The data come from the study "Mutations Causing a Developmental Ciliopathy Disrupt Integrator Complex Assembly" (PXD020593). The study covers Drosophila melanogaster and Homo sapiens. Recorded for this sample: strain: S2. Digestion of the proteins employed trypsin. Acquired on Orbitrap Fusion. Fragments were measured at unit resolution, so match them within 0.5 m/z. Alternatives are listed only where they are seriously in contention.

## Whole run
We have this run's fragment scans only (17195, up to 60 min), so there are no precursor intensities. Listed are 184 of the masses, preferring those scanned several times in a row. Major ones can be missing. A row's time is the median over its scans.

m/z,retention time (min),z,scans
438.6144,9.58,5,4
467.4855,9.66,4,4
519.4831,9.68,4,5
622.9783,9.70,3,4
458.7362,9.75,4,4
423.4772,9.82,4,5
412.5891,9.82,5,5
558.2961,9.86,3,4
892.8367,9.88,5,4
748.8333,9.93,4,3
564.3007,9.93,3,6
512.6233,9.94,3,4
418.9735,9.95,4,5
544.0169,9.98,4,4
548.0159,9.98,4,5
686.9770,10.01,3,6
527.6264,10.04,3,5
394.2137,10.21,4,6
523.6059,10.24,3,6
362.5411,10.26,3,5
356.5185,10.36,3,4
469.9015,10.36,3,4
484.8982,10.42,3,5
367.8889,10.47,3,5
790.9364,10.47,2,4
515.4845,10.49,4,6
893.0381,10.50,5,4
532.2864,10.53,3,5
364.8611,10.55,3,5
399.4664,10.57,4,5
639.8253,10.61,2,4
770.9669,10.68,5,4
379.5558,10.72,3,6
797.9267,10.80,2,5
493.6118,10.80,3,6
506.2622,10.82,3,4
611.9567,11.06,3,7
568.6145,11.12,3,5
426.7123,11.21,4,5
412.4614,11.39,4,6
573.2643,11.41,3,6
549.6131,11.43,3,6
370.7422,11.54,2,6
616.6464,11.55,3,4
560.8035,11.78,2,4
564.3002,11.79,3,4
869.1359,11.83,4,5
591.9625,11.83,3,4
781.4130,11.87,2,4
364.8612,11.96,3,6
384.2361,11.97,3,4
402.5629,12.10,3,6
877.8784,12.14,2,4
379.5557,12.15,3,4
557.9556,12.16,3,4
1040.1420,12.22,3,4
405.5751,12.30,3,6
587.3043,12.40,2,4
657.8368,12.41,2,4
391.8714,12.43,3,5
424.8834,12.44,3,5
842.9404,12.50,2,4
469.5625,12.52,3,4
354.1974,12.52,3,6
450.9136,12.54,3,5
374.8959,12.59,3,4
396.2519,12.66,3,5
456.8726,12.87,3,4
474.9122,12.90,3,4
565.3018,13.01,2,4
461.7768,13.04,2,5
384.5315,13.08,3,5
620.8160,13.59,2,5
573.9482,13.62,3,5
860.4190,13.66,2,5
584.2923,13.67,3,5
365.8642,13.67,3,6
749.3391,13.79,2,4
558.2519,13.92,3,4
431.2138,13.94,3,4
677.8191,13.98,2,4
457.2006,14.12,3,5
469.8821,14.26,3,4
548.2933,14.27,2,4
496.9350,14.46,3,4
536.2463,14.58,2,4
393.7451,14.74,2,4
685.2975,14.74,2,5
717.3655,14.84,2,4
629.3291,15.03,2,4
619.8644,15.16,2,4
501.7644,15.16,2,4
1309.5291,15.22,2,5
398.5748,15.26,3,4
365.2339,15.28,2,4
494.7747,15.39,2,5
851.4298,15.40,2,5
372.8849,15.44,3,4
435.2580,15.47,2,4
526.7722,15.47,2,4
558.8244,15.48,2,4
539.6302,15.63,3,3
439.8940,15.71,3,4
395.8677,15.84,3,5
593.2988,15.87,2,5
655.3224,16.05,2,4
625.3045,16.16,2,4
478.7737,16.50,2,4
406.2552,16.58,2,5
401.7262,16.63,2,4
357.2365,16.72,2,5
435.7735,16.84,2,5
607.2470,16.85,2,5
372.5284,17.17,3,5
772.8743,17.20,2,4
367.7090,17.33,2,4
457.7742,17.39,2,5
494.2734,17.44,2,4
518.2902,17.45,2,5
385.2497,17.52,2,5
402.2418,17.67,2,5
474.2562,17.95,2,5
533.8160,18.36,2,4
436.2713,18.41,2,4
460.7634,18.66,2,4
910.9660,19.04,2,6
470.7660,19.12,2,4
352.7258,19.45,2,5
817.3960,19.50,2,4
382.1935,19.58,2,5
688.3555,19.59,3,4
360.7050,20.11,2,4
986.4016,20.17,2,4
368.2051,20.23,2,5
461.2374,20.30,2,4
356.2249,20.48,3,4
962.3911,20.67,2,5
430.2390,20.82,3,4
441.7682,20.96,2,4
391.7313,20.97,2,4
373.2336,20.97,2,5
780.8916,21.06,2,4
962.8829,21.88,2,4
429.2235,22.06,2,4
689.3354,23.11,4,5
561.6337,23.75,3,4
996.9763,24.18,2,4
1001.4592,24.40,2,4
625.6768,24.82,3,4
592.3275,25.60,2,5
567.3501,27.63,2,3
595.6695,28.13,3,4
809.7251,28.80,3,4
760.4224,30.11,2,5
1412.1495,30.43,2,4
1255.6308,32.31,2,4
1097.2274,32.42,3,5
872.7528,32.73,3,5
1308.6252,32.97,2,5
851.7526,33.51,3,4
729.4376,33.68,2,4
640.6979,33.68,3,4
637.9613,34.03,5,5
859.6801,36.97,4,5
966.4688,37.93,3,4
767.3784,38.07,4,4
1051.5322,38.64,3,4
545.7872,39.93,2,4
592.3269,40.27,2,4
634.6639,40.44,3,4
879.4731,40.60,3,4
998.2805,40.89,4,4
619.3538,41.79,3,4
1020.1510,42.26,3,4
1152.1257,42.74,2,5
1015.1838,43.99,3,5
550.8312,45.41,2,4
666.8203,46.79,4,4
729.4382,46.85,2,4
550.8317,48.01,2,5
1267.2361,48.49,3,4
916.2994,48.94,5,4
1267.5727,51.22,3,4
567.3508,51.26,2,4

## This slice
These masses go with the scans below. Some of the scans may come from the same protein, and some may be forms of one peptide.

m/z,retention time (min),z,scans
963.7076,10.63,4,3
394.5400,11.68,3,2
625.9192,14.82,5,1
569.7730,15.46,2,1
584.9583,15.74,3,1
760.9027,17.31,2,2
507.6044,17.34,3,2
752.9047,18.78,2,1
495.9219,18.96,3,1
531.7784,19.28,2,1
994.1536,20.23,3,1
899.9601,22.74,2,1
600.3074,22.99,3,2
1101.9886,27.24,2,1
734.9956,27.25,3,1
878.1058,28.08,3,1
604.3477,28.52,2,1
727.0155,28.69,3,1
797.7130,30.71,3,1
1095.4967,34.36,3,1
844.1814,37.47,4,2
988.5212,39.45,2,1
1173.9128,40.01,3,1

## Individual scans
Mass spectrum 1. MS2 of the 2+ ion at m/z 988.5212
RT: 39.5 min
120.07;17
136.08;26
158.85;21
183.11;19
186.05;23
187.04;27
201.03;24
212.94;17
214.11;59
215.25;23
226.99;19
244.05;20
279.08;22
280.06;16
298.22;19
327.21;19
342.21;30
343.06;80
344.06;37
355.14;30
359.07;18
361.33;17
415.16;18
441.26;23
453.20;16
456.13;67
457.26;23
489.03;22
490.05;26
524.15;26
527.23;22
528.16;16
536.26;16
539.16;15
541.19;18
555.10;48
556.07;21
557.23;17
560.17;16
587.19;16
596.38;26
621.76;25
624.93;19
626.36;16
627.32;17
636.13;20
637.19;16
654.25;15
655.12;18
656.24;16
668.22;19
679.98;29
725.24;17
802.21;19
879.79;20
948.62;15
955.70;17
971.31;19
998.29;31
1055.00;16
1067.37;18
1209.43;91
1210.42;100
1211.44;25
Likeliest peptide: NVEIVVIPDAAIFAMMSR - 90%
Matched peaks:
  120.07 imm(F)
  186.05 a2
  214.11 b2
  244.05 y2-H2O
  343.06 b3
  456.13 b4
  457.26 b4 isotope
  524.15 y4
  527.23 a5
  555.10 b5
  556.07 b5 isotope
  626.36 a6
  654.25 b6
  725.24 y6-NH3
  1209.43 y11

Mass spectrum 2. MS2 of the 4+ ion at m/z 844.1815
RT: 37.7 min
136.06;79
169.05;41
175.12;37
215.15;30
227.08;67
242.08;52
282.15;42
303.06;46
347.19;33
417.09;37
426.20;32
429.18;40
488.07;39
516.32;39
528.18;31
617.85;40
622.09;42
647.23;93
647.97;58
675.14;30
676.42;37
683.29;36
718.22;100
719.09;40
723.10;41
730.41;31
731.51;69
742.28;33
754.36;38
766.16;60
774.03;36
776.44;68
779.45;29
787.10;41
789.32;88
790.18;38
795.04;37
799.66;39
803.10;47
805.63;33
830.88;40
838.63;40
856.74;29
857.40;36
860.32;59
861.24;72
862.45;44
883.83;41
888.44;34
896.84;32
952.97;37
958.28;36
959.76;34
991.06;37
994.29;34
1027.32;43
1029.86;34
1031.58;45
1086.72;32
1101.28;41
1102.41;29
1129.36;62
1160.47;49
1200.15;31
Likeliest peptide: ILMPHPQALQYTSEYLTNATAAVAAAMVNQR - 99%
Matched peaks:
  136.06 imm(Y)
  175.12 y1
  227.08 b2
  303.06 y2
  417.09 y3
  516.32 y4
  647.23 y5
  718.22 y6
  719.09 y6 isotope
  789.32 y7
  790.18 y7 isotope
  860.32 y8
  888.44 b8
  991.06 y19^2+
  1086.72 b19^2+

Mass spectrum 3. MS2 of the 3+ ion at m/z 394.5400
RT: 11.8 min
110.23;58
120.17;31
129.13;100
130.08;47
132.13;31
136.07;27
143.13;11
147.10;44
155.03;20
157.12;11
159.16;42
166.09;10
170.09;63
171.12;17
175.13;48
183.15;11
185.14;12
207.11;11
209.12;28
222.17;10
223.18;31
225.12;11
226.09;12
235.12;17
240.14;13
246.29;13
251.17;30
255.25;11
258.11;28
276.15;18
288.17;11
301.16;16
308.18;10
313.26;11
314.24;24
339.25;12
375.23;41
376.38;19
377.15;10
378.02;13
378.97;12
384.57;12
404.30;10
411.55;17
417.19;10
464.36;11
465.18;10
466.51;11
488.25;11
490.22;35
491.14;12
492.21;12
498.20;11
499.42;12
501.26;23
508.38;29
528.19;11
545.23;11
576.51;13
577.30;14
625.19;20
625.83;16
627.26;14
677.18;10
Likeliest peptide: WAHNQGLVEK - 99%
Matched peaks:
  110.23 imm(H)
  129.13 y1-H2O
  147.10 y1
  159.16 imm(W)
  240.14 b2-H2O
  255.25 b4^2+
  258.11 b2
  276.15 y2
  375.23 y3
  404.30 b7^2+
  488.25 y4
  498.20 y9^2+
  545.23 y5

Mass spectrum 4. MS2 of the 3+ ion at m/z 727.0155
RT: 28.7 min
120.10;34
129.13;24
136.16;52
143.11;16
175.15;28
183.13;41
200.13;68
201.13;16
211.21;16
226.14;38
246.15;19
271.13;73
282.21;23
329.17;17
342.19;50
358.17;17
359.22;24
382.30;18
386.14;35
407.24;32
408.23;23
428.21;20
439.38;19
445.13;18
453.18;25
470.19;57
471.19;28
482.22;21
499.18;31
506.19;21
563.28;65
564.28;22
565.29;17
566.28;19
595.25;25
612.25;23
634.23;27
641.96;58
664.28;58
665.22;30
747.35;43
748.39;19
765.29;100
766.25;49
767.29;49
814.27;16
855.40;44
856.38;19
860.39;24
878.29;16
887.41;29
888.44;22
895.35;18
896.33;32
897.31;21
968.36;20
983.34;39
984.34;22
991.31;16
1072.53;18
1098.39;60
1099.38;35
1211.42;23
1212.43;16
Likeliest peptide: AQAAQPQC[Carbamidomethyl]IIDSMTTGVMTR - 99%
Matched peaks:
  175.15 y1
  200.13 b2
  271.13 b3
  282.21 y5^2+
  342.19 b4
  407.24 y3
  428.21 b8^2+
  453.18 b5-NH3
  470.19 b5
  506.19 y4
  563.28 y5
  564.28 y5 isotope
  664.28 y6
  665.22 y6 isotope
  765.29 y7
  766.25 y7 isotope
  855.40 b8 or y15^2+
  887.41 b17^2+
  896.33 y8
  897.31 y8 isotope
  968.36 b9
  983.34 y9
  984.34 y9 isotope
  1098.39 y10
  1099.38 y10 isotope
  1211.42 y11
  1212.43 y11 isotope

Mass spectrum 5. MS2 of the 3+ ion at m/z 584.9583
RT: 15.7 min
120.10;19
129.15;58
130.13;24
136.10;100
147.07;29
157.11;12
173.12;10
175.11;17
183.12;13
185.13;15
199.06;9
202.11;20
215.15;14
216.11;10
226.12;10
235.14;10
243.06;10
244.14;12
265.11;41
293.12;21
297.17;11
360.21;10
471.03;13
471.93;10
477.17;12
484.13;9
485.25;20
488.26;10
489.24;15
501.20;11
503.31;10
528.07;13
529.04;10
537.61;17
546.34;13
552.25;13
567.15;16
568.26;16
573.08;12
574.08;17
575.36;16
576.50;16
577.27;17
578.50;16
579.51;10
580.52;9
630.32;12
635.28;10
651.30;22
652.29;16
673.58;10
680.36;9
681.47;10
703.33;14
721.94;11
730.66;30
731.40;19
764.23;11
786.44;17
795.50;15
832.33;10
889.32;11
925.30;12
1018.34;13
Likeliest peptide: YENSLKEGETLENVK - 99%
Matched peaks:
  129.15 y1-H2O
  136.10 imm(Y)
  147.07 y1
  265.11 a2
  293.12 b2
  360.21 y3
  477.17 b4-NH3
  489.24 y4
  574.08 y10^2+
  630.32 y11^2+
  703.33 y6
  832.33 y7
  889.32 y8
  1018.34 y9

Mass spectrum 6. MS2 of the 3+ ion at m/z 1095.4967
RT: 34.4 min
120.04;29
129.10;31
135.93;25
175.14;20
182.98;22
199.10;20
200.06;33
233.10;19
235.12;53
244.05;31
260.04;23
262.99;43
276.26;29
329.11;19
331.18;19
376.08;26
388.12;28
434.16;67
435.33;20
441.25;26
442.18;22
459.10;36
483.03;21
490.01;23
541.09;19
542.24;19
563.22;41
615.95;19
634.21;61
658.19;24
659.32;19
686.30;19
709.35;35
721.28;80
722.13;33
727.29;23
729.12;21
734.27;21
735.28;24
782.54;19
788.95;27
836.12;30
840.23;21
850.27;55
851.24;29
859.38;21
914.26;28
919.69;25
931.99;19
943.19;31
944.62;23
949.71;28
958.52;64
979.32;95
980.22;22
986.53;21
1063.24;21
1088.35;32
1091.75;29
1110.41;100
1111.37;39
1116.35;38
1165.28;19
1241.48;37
Likeliest peptide: DFINGELLAHLYASGDQAQMMEESAESATR - 99%
Matched peaks:
  120.04 imm(F)
  135.93 imm(Y)
  175.14 y1
  235.12 a2
  262.99 b2
  329.11 y3-H2O
  376.08 b3
  434.16 y4
  435.33 y4 isotope
  563.22 y5
  634.21 y6
  658.19 b6-H2O
  721.28 y7
  722.13 y7 isotope
  850.27 y8
  851.24 y8 isotope
  859.38 b16^2+
  958.52 b18^2+
  979.32 y9
  980.22 y9 isotope
  1088.35 y20^2+ or b20^2+
  1110.41 y10
  1111.37 y10 isotope
  1241.48 y11

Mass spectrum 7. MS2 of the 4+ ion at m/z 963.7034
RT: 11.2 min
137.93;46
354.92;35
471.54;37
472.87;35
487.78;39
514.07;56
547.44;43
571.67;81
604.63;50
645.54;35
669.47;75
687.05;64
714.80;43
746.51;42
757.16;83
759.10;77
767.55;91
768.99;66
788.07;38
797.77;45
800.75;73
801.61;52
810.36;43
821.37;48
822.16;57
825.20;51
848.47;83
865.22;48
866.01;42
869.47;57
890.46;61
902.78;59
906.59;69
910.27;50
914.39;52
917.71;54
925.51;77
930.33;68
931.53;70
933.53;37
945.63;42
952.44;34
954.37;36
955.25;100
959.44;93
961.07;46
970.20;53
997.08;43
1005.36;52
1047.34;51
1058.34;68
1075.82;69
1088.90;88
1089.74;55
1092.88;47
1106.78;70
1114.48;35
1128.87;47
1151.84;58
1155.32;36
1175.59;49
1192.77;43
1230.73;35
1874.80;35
Likeliest peptide: none found

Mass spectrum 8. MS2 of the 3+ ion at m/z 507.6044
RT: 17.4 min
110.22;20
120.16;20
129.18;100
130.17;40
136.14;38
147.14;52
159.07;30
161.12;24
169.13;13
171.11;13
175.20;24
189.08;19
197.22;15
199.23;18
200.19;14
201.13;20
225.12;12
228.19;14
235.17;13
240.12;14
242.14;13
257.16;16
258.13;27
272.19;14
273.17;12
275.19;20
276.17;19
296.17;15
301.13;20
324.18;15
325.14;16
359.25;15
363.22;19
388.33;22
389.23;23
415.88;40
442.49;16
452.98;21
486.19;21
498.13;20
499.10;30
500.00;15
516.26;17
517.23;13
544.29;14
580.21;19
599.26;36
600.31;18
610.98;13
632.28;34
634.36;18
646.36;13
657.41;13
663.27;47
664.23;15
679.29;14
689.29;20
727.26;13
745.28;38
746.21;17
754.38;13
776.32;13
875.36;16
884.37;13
Likeliest peptide: TSAKEDLLM[Oxidation]QIQK - 99%
Matched peaks:
  129.18 y1-H2O
  147.14 y1
  161.12 a2
  171.11 b2-H2O
  189.08 b2
  242.14 b3-H2O
  257.16 y2-H2O
  275.19 y2
  388.33 y3 or b4
  516.26 y4
  632.28 b6
  646.36 y5-NH3
  663.27 y5
  664.23 y5 isotope
  745.28 b7
  746.21 b7 isotope
  776.32 y6

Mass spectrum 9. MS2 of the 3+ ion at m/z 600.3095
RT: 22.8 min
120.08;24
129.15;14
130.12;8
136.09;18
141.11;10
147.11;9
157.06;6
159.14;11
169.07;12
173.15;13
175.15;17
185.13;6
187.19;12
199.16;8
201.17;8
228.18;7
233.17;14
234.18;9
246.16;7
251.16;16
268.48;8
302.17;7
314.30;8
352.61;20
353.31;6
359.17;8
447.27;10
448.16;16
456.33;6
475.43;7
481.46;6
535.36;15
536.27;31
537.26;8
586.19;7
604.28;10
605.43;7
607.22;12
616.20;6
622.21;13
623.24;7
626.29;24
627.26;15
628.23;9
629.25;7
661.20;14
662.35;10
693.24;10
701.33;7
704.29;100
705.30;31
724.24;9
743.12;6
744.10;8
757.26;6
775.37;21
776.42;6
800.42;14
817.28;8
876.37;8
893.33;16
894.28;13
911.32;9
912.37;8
Likeliest peptide: FIQNTGYSIAPAPTYR - 99%
Matched peaks:
  120.08 imm(F)
  136.09 imm(Y)
  157.06 y1-H2O
  175.15 y1
  233.17 a2
  352.61 y6^2+
  447.27 b8-H2O^2+
  456.33 b8^2+
  536.27 y4
  537.26 y4 isotope
  586.19 b5-H2O
  604.28 b5
  607.22 y5
  661.20 b6
  704.29 y6
  705.30 y6 isotope
  757.26 y7-H2O
  775.37 y7
  776.42 y7 isotope
  893.33 b8-H2O
  911.32 b8

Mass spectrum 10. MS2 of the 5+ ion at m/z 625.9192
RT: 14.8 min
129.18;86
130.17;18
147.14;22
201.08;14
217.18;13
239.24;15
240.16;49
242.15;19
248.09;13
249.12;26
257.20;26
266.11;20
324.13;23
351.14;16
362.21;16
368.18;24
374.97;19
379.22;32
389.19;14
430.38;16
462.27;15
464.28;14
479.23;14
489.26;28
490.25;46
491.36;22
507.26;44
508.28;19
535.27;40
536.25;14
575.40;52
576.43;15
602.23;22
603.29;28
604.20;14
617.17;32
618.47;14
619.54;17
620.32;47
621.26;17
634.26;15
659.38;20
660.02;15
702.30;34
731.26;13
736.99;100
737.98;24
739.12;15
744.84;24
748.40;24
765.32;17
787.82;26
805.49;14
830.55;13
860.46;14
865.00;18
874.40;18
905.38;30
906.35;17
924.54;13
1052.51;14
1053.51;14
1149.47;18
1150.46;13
Likeliest peptide: QHLQLQQQQQQQHPPEPFGGQQPYKK - 99%
Matched peaks:
  129.18 y1-H2O
  147.14 y1
  248.09 b2-H2O
  249.12 b2-NH3
  257.20 y2-H2O
  266.11 b2
  351.14 a3
  362.21 b3-NH3
  374.97 b6^2+
  379.22 b3
  479.23 a4
  489.26 b4-H2O
  490.25 b4-NH3
  507.26 b4
  508.28 b4 isotope
  535.27 y4
  536.25 y4 isotope
  575.40 y10^2+
  603.29 b5-NH3
  604.20 b5-NH3 isotope
  620.32 b5
  621.26 b5 isotope
  736.99 y13^2+
  748.40 b6
  805.49 y14^2+
  905.38 y8
  906.35 y8 isotope
  924.54 b15^2+ or y16-H2O^2+
  1052.51 y9
  1149.47 y10
  1150.46 y10 isotope

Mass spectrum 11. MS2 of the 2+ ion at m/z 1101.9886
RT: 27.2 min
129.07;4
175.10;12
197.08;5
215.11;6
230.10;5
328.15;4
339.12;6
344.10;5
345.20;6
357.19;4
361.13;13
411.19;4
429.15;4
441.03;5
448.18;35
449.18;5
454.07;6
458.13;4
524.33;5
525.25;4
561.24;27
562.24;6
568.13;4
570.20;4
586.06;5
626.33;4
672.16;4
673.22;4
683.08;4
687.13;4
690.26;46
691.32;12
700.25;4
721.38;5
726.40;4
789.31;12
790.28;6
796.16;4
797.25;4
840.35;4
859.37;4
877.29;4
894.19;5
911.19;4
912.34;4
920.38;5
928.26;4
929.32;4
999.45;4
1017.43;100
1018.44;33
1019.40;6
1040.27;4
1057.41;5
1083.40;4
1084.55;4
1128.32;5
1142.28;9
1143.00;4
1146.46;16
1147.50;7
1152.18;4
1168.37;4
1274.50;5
Likeliest peptide: ELNDNNNDQEPMVELSWR - 99%
Matched peaks:
  175.10 y1
  215.11 a2
  339.12 b3-H2O
  344.10 y2-NH3
  357.19 b3
  361.13 y2
  448.18 y3
  449.18 y3 isotope
  454.07 b4-H2O
  561.24 y4
  562.24 y4 isotope
  568.13 b5-H2O
  586.06 b5
  690.26 y5
  691.32 y5 isotope
  700.25 b6
  789.31 y6
  790.28 y6 isotope
  796.16 b7-H2O
  797.25 b7-NH3
  911.19 b8-H2O
  920.38 y7
  929.32 b8
  999.45 y8-H2O
  1017.43 y8
  1018.44 y8 isotope
  1040.27 b9-NH3
  1057.41 b9
  1146.46 y9
  1147.50 y9 isotope
  1168.37 b10-H2O
  1274.50 y10

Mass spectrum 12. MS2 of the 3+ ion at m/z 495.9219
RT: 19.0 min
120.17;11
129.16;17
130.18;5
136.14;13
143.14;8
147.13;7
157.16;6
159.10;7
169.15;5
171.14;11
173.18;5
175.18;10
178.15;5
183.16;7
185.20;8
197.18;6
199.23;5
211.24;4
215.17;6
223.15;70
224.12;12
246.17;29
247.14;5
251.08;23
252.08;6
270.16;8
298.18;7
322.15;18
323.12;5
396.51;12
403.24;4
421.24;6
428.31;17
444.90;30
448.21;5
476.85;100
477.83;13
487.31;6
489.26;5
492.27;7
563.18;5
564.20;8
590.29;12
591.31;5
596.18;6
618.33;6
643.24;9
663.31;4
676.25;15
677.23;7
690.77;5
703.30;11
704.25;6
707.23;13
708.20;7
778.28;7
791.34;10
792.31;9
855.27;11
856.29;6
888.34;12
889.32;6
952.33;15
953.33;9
Likeliest peptide: SYAVIPPLM[Oxidation]HDAR - 99%
Matched peaks:
  136.14 imm(Y)
  157.16 y1-H2O
  175.18 y1
  223.15 a2
  246.17 y2
  251.08 b2
  322.15 b3
  403.24 b4-H2O
  421.24 b4
  428.31 y7^2+
  476.85 y8^2+
  618.33 y11^2+
  855.27 y7
  856.29 y7 isotope
  952.33 y8
  953.33 y8 isotope

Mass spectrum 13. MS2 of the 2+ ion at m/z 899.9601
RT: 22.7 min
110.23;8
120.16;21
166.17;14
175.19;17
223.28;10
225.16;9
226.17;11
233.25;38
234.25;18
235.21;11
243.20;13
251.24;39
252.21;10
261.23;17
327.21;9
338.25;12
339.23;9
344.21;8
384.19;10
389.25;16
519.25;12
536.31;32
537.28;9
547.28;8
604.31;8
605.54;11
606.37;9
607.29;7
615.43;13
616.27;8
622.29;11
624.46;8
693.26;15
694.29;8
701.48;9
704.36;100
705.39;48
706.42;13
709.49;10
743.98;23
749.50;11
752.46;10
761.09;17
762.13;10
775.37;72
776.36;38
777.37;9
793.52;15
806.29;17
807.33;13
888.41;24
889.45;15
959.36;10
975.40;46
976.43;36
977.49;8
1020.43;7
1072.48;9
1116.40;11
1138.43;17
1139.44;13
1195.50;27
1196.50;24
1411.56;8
The same neutral mass as scan 9, in a different charge state and at about the same time. Shared peaks include that scan's b5, y1, y4, y6 and y7.
Likeliest peptide: FIQNTGYSIAPAPTYR - 99%
Matched peaks:
  175.19 y1
  233.25 a2
  243.20 b2-H2O
  261.23 b2
  338.25 y2
  389.25 b3
  519.25 y4-NH3
  536.31 y4
  537.28 y4 isotope
  604.31 b5
  704.36 y6
  705.39 y6 isotope
  775.37 y7
  776.36 y7 isotope
  806.29 b7-H2O
  888.41 y8
  889.45 y8 isotope
  975.40 y9
  976.43 y9 isotope
  1138.43 y10
  1139.44 y10 isotope
  1195.50 y11
  1196.50 y11 isotope

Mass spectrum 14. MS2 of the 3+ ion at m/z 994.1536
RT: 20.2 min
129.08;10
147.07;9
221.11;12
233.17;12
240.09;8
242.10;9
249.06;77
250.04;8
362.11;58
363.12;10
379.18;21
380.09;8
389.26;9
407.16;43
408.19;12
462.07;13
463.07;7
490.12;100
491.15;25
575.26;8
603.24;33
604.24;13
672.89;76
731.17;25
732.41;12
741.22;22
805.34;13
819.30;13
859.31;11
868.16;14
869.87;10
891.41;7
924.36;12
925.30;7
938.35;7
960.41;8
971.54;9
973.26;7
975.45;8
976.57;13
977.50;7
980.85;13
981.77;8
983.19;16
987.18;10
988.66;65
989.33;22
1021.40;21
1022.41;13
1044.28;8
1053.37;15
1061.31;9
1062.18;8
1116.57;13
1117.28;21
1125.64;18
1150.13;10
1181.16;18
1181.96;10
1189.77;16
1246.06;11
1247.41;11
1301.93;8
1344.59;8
Compared with scan 10, this peptide measures about 145.12 Da lighter. The peaks in common include that scan's y1. Shifted by that mass: that scan's b4 to 362.11 (b3 here), b6 to 603.24 (b5 here).
Likeliest peptide: [Gln->pyro-Glu]-QHLQLQQQQQQQHPPEPFGGQQPYK - 99%
Matched peaks:
  129.08 y1-H2O
  147.07 y1
  221.11 a2
  249.06 b2
  362.11 b3
  363.12 b3 isotope
  407.16 y3
  408.19 y3 isotope
  490.12 b4
  491.15 b4 isotope
  575.26 a5
  603.24 b5
  604.24 b5 isotope
  672.89 y12^2+
  731.17 b6
  741.22 y13^2+ or b12-H2O^2+
  805.34 y14^2+
  819.30 b13^2+
  859.31 b7
  869.87 y15^2+
  891.41 b23^3+
  924.36 y8
  925.30 y8 isotope
  971.54 b16-H2O^2+
  980.85 b16^2+
  1021.40 y9
  1022.41 y9 isotope
  1061.31 y18^2+
  1116.57 y19-H2O^2+
  1125.64 y19^2+
  1189.77 y20^2+
  1246.06 y21^2+
  1247.41 y11
  1344.59 y12

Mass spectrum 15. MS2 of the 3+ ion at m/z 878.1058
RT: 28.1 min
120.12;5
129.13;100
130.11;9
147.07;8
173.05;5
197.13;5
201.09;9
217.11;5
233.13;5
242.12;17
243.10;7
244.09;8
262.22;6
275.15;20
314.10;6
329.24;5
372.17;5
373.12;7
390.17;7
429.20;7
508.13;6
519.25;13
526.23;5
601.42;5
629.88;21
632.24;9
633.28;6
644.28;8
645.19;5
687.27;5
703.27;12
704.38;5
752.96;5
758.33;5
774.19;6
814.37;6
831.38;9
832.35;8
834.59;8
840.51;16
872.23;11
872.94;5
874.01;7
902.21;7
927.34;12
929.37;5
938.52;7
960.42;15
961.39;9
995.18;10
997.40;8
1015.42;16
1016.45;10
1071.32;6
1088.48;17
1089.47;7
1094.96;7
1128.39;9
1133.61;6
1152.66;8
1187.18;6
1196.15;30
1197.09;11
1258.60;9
Likeliest peptide: IKSEADLEEIMDGLQEQALEDKK - 99%
Matched peaks:
  129.13 y1-H2O
  147.07 y1
  242.12 b2
  275.15 y2
  329.24 b3
  372.17 y3-H2O
  373.12 y3-NH3
  390.17 y3
  519.25 y4
  601.42 y10^2+
  629.88 y11^2+
  632.24 y5
  644.28 b6
  687.27 y12^2+
  703.27 y6
  704.38 y6 isotope
  752.96 y13^2+
  814.37 y7-NH3
  831.38 y7
  840.51 y22^3+
  872.23 parent-H2O^3+
  874.01 y15^2+
  929.37 y16-H2O^2+
  938.52 y16^2+
  960.42 y8
  961.39 y8 isotope
  995.18 y17^2+
  997.40 b9-H2O
  1015.42 b9
  1016.45 b9 isotope
  1088.48 y9
  1089.47 y9 isotope
  1128.39 b10
  1152.66 y20^2+
  1196.15 y21^2+
  1258.60 y11

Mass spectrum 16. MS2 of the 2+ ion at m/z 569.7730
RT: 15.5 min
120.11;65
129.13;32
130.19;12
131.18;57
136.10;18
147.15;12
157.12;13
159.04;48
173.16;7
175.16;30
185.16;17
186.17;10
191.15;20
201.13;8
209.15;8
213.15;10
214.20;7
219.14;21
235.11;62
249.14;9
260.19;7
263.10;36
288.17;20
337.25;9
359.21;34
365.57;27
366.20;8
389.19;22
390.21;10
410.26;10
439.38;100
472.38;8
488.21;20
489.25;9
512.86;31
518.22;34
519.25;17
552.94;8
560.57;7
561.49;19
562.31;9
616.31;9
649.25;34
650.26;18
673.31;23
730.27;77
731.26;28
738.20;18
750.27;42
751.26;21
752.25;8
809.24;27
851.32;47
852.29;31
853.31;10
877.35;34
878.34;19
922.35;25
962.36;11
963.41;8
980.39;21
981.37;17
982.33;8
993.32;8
Likeliest peptide: SAETTMETLR - 99%
Matched peaks:
  157.12 y1-H2O
  159.04 b2
  175.16 y1
  260.19 a3
  288.17 y2
  389.19 y3 or b4
  518.22 y4
  560.57 parent-H2O^2+
  649.25 y5
  650.26 y5 isotope
  750.27 y6
  751.26 y6 isotope
  851.32 y7 or b8
  962.36 y8-H2O
  980.39 y8

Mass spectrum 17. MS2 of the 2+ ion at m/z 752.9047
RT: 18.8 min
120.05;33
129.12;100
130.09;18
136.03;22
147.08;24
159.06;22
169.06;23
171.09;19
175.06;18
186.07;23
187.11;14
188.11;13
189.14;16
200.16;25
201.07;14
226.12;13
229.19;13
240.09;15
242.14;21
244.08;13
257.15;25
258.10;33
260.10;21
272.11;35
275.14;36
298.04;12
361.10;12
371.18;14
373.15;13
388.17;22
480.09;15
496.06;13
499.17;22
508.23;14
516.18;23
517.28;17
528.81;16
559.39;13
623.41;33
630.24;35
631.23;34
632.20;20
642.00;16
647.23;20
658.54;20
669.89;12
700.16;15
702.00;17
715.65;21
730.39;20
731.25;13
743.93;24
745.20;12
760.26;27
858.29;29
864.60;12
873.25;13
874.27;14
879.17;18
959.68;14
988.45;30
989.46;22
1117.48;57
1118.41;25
Against scan 8, this peptide measures about 16.00 Da lighter. Recurring here: that scan's b2, b7, y1, y2 and y4. Moved by the same mass: scan 8's y5 to 647.23, y6 to 760.26.
Likeliest peptide: TSAKEDLLMQIQK - 99%
Matched peaks:
  129.12 y1-H2O
  147.08 y1
  171.09 b2-H2O
  189.14 b2
  257.15 y2-H2O
  258.10 y2-NH3
  260.10 b3
  275.14 y2
  371.18 y3-NH3 or b4-NH3
  388.17 b4 or y3
  499.17 b5-H2O or y4-NH3
  516.18 y4
  559.39 y9^2+ or b10^2+
  623.41 y10^2+
  630.24 y5-NH3
  647.23 y5
  743.93 parent-H2O^2+
  745.20 b7
  760.26 y6
  858.29 b8
  988.45 y8
  1117.48 y9
  1118.41 y9 isotope

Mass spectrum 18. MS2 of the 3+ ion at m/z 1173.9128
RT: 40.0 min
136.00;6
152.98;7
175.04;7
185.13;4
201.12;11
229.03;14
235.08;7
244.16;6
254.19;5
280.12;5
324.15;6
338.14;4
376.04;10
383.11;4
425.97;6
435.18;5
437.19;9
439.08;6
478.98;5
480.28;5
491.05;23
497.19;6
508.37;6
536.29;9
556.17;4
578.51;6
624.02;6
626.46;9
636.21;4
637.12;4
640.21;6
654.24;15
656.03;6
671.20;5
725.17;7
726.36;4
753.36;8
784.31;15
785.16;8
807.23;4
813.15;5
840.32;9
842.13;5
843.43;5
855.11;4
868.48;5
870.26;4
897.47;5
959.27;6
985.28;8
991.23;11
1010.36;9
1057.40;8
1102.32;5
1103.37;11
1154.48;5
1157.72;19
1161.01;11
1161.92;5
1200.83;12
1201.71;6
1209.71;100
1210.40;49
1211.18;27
Likeliest peptide: VYSPMFDYVPPELVTLFISNTGGHAPSYVYR - 90%
Matched peaks:
  136.00 imm(Y)
  175.04 y1
  235.08 a2
  338.14 y2
  437.19 y3
  725.17 b6
  784.31 y6
  785.16 y6 isotope
  840.32 b7
  985.28 b8-H2O
  991.23 b17-H2O^2+ or y18^2+
  1102.32 b9
  1161.01 y21^2+
  1200.83 y22-H2O^2+
  1209.71 y22^2+

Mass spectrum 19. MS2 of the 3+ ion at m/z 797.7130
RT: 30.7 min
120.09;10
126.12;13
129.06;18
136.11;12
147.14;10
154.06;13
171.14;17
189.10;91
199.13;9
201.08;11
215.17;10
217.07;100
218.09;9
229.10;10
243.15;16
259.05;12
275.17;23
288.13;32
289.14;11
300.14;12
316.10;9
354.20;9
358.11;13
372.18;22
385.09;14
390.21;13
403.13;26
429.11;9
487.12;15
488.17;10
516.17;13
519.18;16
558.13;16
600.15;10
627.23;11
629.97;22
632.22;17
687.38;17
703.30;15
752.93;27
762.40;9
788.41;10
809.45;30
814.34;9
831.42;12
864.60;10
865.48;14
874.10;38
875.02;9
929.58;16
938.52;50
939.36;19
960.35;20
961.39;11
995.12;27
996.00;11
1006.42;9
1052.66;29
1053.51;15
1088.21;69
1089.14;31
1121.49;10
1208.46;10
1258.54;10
Against scan 15, the neutral mass is about 241.18 Da lighter. Shared peaks include that scan's y8, y11, y11^2+, y12^2+, y13^2+, y15^2+, y16^2+ and y17^2+. Moved by the same mass: that scan's b6 to 403.13 (b4 here).
Likeliest peptide: SEADLEEIMDGLQEQALEDKK - 99%
Matched peaks:
  129.06 y1-H2O
  147.14 y1
  189.10 a2
  217.07 b2
  275.17 y2
  288.13 b3
  372.18 y3-H2O
  385.09 b4-H2O
  390.21 y3
  403.13 b4
  516.17 b5
  519.18 y4
  627.23 b6-H2O
  629.97 y11^2+
  632.22 y5
  687.38 y12^2+
  703.30 y6
  752.93 y13^2+
  809.45 y14^2+
  814.34 y7-NH3
  831.42 y7
  874.10 y15^2+
  938.52 y16^2+
  960.35 y8
  961.39 y8 isotope
  995.12 y17^2+
  1052.66 y18^2+
  1088.21 y19^2+
  1258.54 y11

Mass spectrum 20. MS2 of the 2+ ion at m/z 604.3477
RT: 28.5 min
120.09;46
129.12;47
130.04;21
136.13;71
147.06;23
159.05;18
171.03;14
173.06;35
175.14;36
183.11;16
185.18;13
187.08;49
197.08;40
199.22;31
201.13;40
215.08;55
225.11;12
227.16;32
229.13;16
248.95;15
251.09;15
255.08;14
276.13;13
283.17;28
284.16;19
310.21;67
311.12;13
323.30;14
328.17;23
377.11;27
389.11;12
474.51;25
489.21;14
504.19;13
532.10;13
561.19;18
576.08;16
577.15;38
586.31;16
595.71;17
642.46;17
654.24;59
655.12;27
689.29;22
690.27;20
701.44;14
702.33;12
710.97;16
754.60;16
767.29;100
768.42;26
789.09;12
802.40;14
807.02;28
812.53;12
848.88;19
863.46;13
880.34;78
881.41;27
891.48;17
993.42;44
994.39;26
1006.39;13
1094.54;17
Likeliest peptide: LTLLINYAMR - 99%
Matched peaks:
  136.13 imm(Y)
  175.14 y1
  187.08 a2
  197.08 b2-H2O
  215.08 b2
  310.21 b3-H2O
  328.17 b3
  377.11 y3
  654.24 y5
  655.12 y5 isotope
  767.29 y6
  768.42 y6 isotope
  880.34 y7
  881.41 y7 isotope
  993.42 y8
  994.39 y8 isotope
  1094.54 y9

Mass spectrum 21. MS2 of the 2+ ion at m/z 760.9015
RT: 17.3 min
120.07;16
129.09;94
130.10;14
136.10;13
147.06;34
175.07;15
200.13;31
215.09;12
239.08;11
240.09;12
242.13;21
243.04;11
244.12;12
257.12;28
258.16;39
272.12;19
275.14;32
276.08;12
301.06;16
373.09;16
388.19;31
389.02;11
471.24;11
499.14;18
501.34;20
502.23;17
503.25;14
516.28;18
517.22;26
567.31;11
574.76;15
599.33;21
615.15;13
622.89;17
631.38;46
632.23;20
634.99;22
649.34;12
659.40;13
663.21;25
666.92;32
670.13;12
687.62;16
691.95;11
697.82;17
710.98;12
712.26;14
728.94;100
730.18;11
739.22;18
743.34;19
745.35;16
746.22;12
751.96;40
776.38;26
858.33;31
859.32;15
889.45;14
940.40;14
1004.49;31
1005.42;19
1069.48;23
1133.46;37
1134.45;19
The same neutral mass as scan 8, at another charge and at about the same time. The peaks in common include scan 8's b7, y1, y2, y4, y5 and y6.
Likeliest peptide: TSAKEDLLM[Oxidation]QIQK - 99%
Matched peaks:
  129.09 y1-H2O
  147.06 y1
  242.13 b3-H2O
  257.12 y2-H2O
  275.14 y2
  388.19 y3 or b4
  499.14 b5-H2O or y4-NH3
  516.28 y4
  517.22 b5
  567.31 y9^2+ or b10^2+
  631.38 y10^2+
  663.21 y5
  666.92 y11^2+
  745.35 b7
  751.96 parent-H2O^2+
  776.38 y6
  858.33 b8
  859.32 b8 isotope
  889.45 y7
  1004.49 y8
  1133.46 y9 or b10

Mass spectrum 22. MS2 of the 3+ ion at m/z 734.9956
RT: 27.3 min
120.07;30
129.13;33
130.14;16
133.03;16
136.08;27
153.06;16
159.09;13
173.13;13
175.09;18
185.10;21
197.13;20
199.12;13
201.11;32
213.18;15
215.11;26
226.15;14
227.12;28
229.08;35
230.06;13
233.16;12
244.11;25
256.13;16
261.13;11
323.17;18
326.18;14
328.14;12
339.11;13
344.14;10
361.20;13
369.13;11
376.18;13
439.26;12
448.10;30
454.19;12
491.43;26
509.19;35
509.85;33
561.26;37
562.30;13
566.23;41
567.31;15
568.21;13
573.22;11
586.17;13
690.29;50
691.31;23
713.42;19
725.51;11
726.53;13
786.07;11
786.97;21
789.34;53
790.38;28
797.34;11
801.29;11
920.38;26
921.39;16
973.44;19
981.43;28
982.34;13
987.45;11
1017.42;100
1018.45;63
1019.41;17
Same neutral mass as scan 11, in a different charge state and at about the same time. Recurring here: scan 11's y1, y2, y3, y4, y5, y6, y7 and y8.
Likeliest peptide: ELNDNNNDQEPMVELSWR - 95%
Matched peaks:
  159.09 imm(W)
  175.09 y1
  215.11 a2
  339.11 b3-H2O
  344.14 y2-NH3
  361.20 y2
  448.10 y3
  509.19 y8^2+
  561.26 y4
  562.30 y4 isotope
  586.17 b5
  690.29 y5
  691.31 y5 isotope
  789.34 y6
  790.38 y6 isotope
  920.38 y7
  921.39 y7 isotope
  1017.42 y8
  1018.45 y8 isotope

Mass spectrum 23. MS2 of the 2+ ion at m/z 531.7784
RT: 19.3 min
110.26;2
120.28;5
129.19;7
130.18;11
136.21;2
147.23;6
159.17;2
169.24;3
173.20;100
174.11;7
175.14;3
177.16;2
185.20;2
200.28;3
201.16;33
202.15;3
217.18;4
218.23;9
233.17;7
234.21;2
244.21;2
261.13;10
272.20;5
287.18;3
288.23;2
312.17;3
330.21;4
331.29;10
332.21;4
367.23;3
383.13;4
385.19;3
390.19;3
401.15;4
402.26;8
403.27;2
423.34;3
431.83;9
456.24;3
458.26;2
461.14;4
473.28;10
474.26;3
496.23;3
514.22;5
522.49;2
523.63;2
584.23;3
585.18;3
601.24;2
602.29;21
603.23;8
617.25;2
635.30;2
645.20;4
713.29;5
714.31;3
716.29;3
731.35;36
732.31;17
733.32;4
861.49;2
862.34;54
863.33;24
Likeliest peptide: SLMEEAALAK - 99%
Matched peaks:
  130.18 y1-NH3
  147.23 y1
  173.20 a2
  201.16 b2
  218.23 y2
  331.29 y3
  385.19 y4-NH3
  402.26 y4
  403.27 y4 isotope
  431.83 y8^2+
  456.24 y5-NH3
  461.14 b4
  473.28 y5
  474.26 y5 isotope
  602.29 y6
  603.23 y6 isotope
  713.29 y7-H2O
  731.35 y7
  862.34 y8
  863.33 y8 isotope

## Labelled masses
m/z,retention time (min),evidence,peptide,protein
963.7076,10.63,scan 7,unlabelled,-
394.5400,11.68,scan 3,WAHNQGLVEK,Smr
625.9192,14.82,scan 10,QHLQLQQQQQQQHPPEPFGGQQPYKK,Smr
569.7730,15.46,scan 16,SAETTMETLR,Smr
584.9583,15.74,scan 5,YENSLKEGETLENVK,Aats-lys-RC
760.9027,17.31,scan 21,TSAKEDLLM[Oxidation]QIQK,Smr
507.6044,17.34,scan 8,TSAKEDLLM[Oxidation]QIQK,Smr
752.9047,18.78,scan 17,TSAKEDLLMQIQK,Smr
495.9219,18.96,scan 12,SYAVIPPLM[Oxidation]HDAR,Smr
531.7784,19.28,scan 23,SLMEEAALAK,Smr
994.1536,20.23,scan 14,[Gln->pyro-Glu]-QHLQLQQQQQQQHPPEPFGGQQPYK,Smr
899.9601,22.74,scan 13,FIQNTGYSIAPAPTYR,Smr
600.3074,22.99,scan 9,FIQNTGYSIAPAPTYR,Smr
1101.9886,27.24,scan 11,ELNDNNNDQEPMVELSWR,Smr
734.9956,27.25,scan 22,ELNDNNNDQEPMVELSWR,Smr
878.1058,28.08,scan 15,IKSEADLEEIMDGLQEQALEDKK,Smr
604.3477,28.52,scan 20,LTLLINYAMR,Nipped-B
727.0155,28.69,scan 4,AQAAQPQC[Carbamidomethyl]IIDSMTTGVMTR,Smr
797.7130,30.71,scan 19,SEADLEEIMDGLQEQALEDKK,Smr
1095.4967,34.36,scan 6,DFINGELLAHLYASGDQAQMMEESAESATR,shi
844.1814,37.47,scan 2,ILMPHPQALQYTSEYLTNATAAVAAAMVNQR,Smr
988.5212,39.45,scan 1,NVEIVVIPDAAIFAMMSR,eIF2Bbeta
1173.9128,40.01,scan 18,VYSPMFDYVPPELVTLFISNTGGHAPSYVYR,eIF2Bbeta

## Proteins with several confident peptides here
- Scans 1 and 18: 2 peptides of Translation initiation factor eIF2B subunit beta (eIF2Bbeta, O76863). These scans cover residues 213-230 and 309-339 of its 352 residues.
- Scans 2, 3, 4, 8, 9, 10, 11, 12, 13, 14, 15, 16, 17, 19, 21, 22 and 23: 13 peptides of SANT domain protein SMRTER (Smr, Q9U4I2). These scans cover residues 186-201, 363-419, 593-605, 612-621, 626-635, 642-659, 740-749, 805-827, 830-842 and 938-957 of its 3469 residues.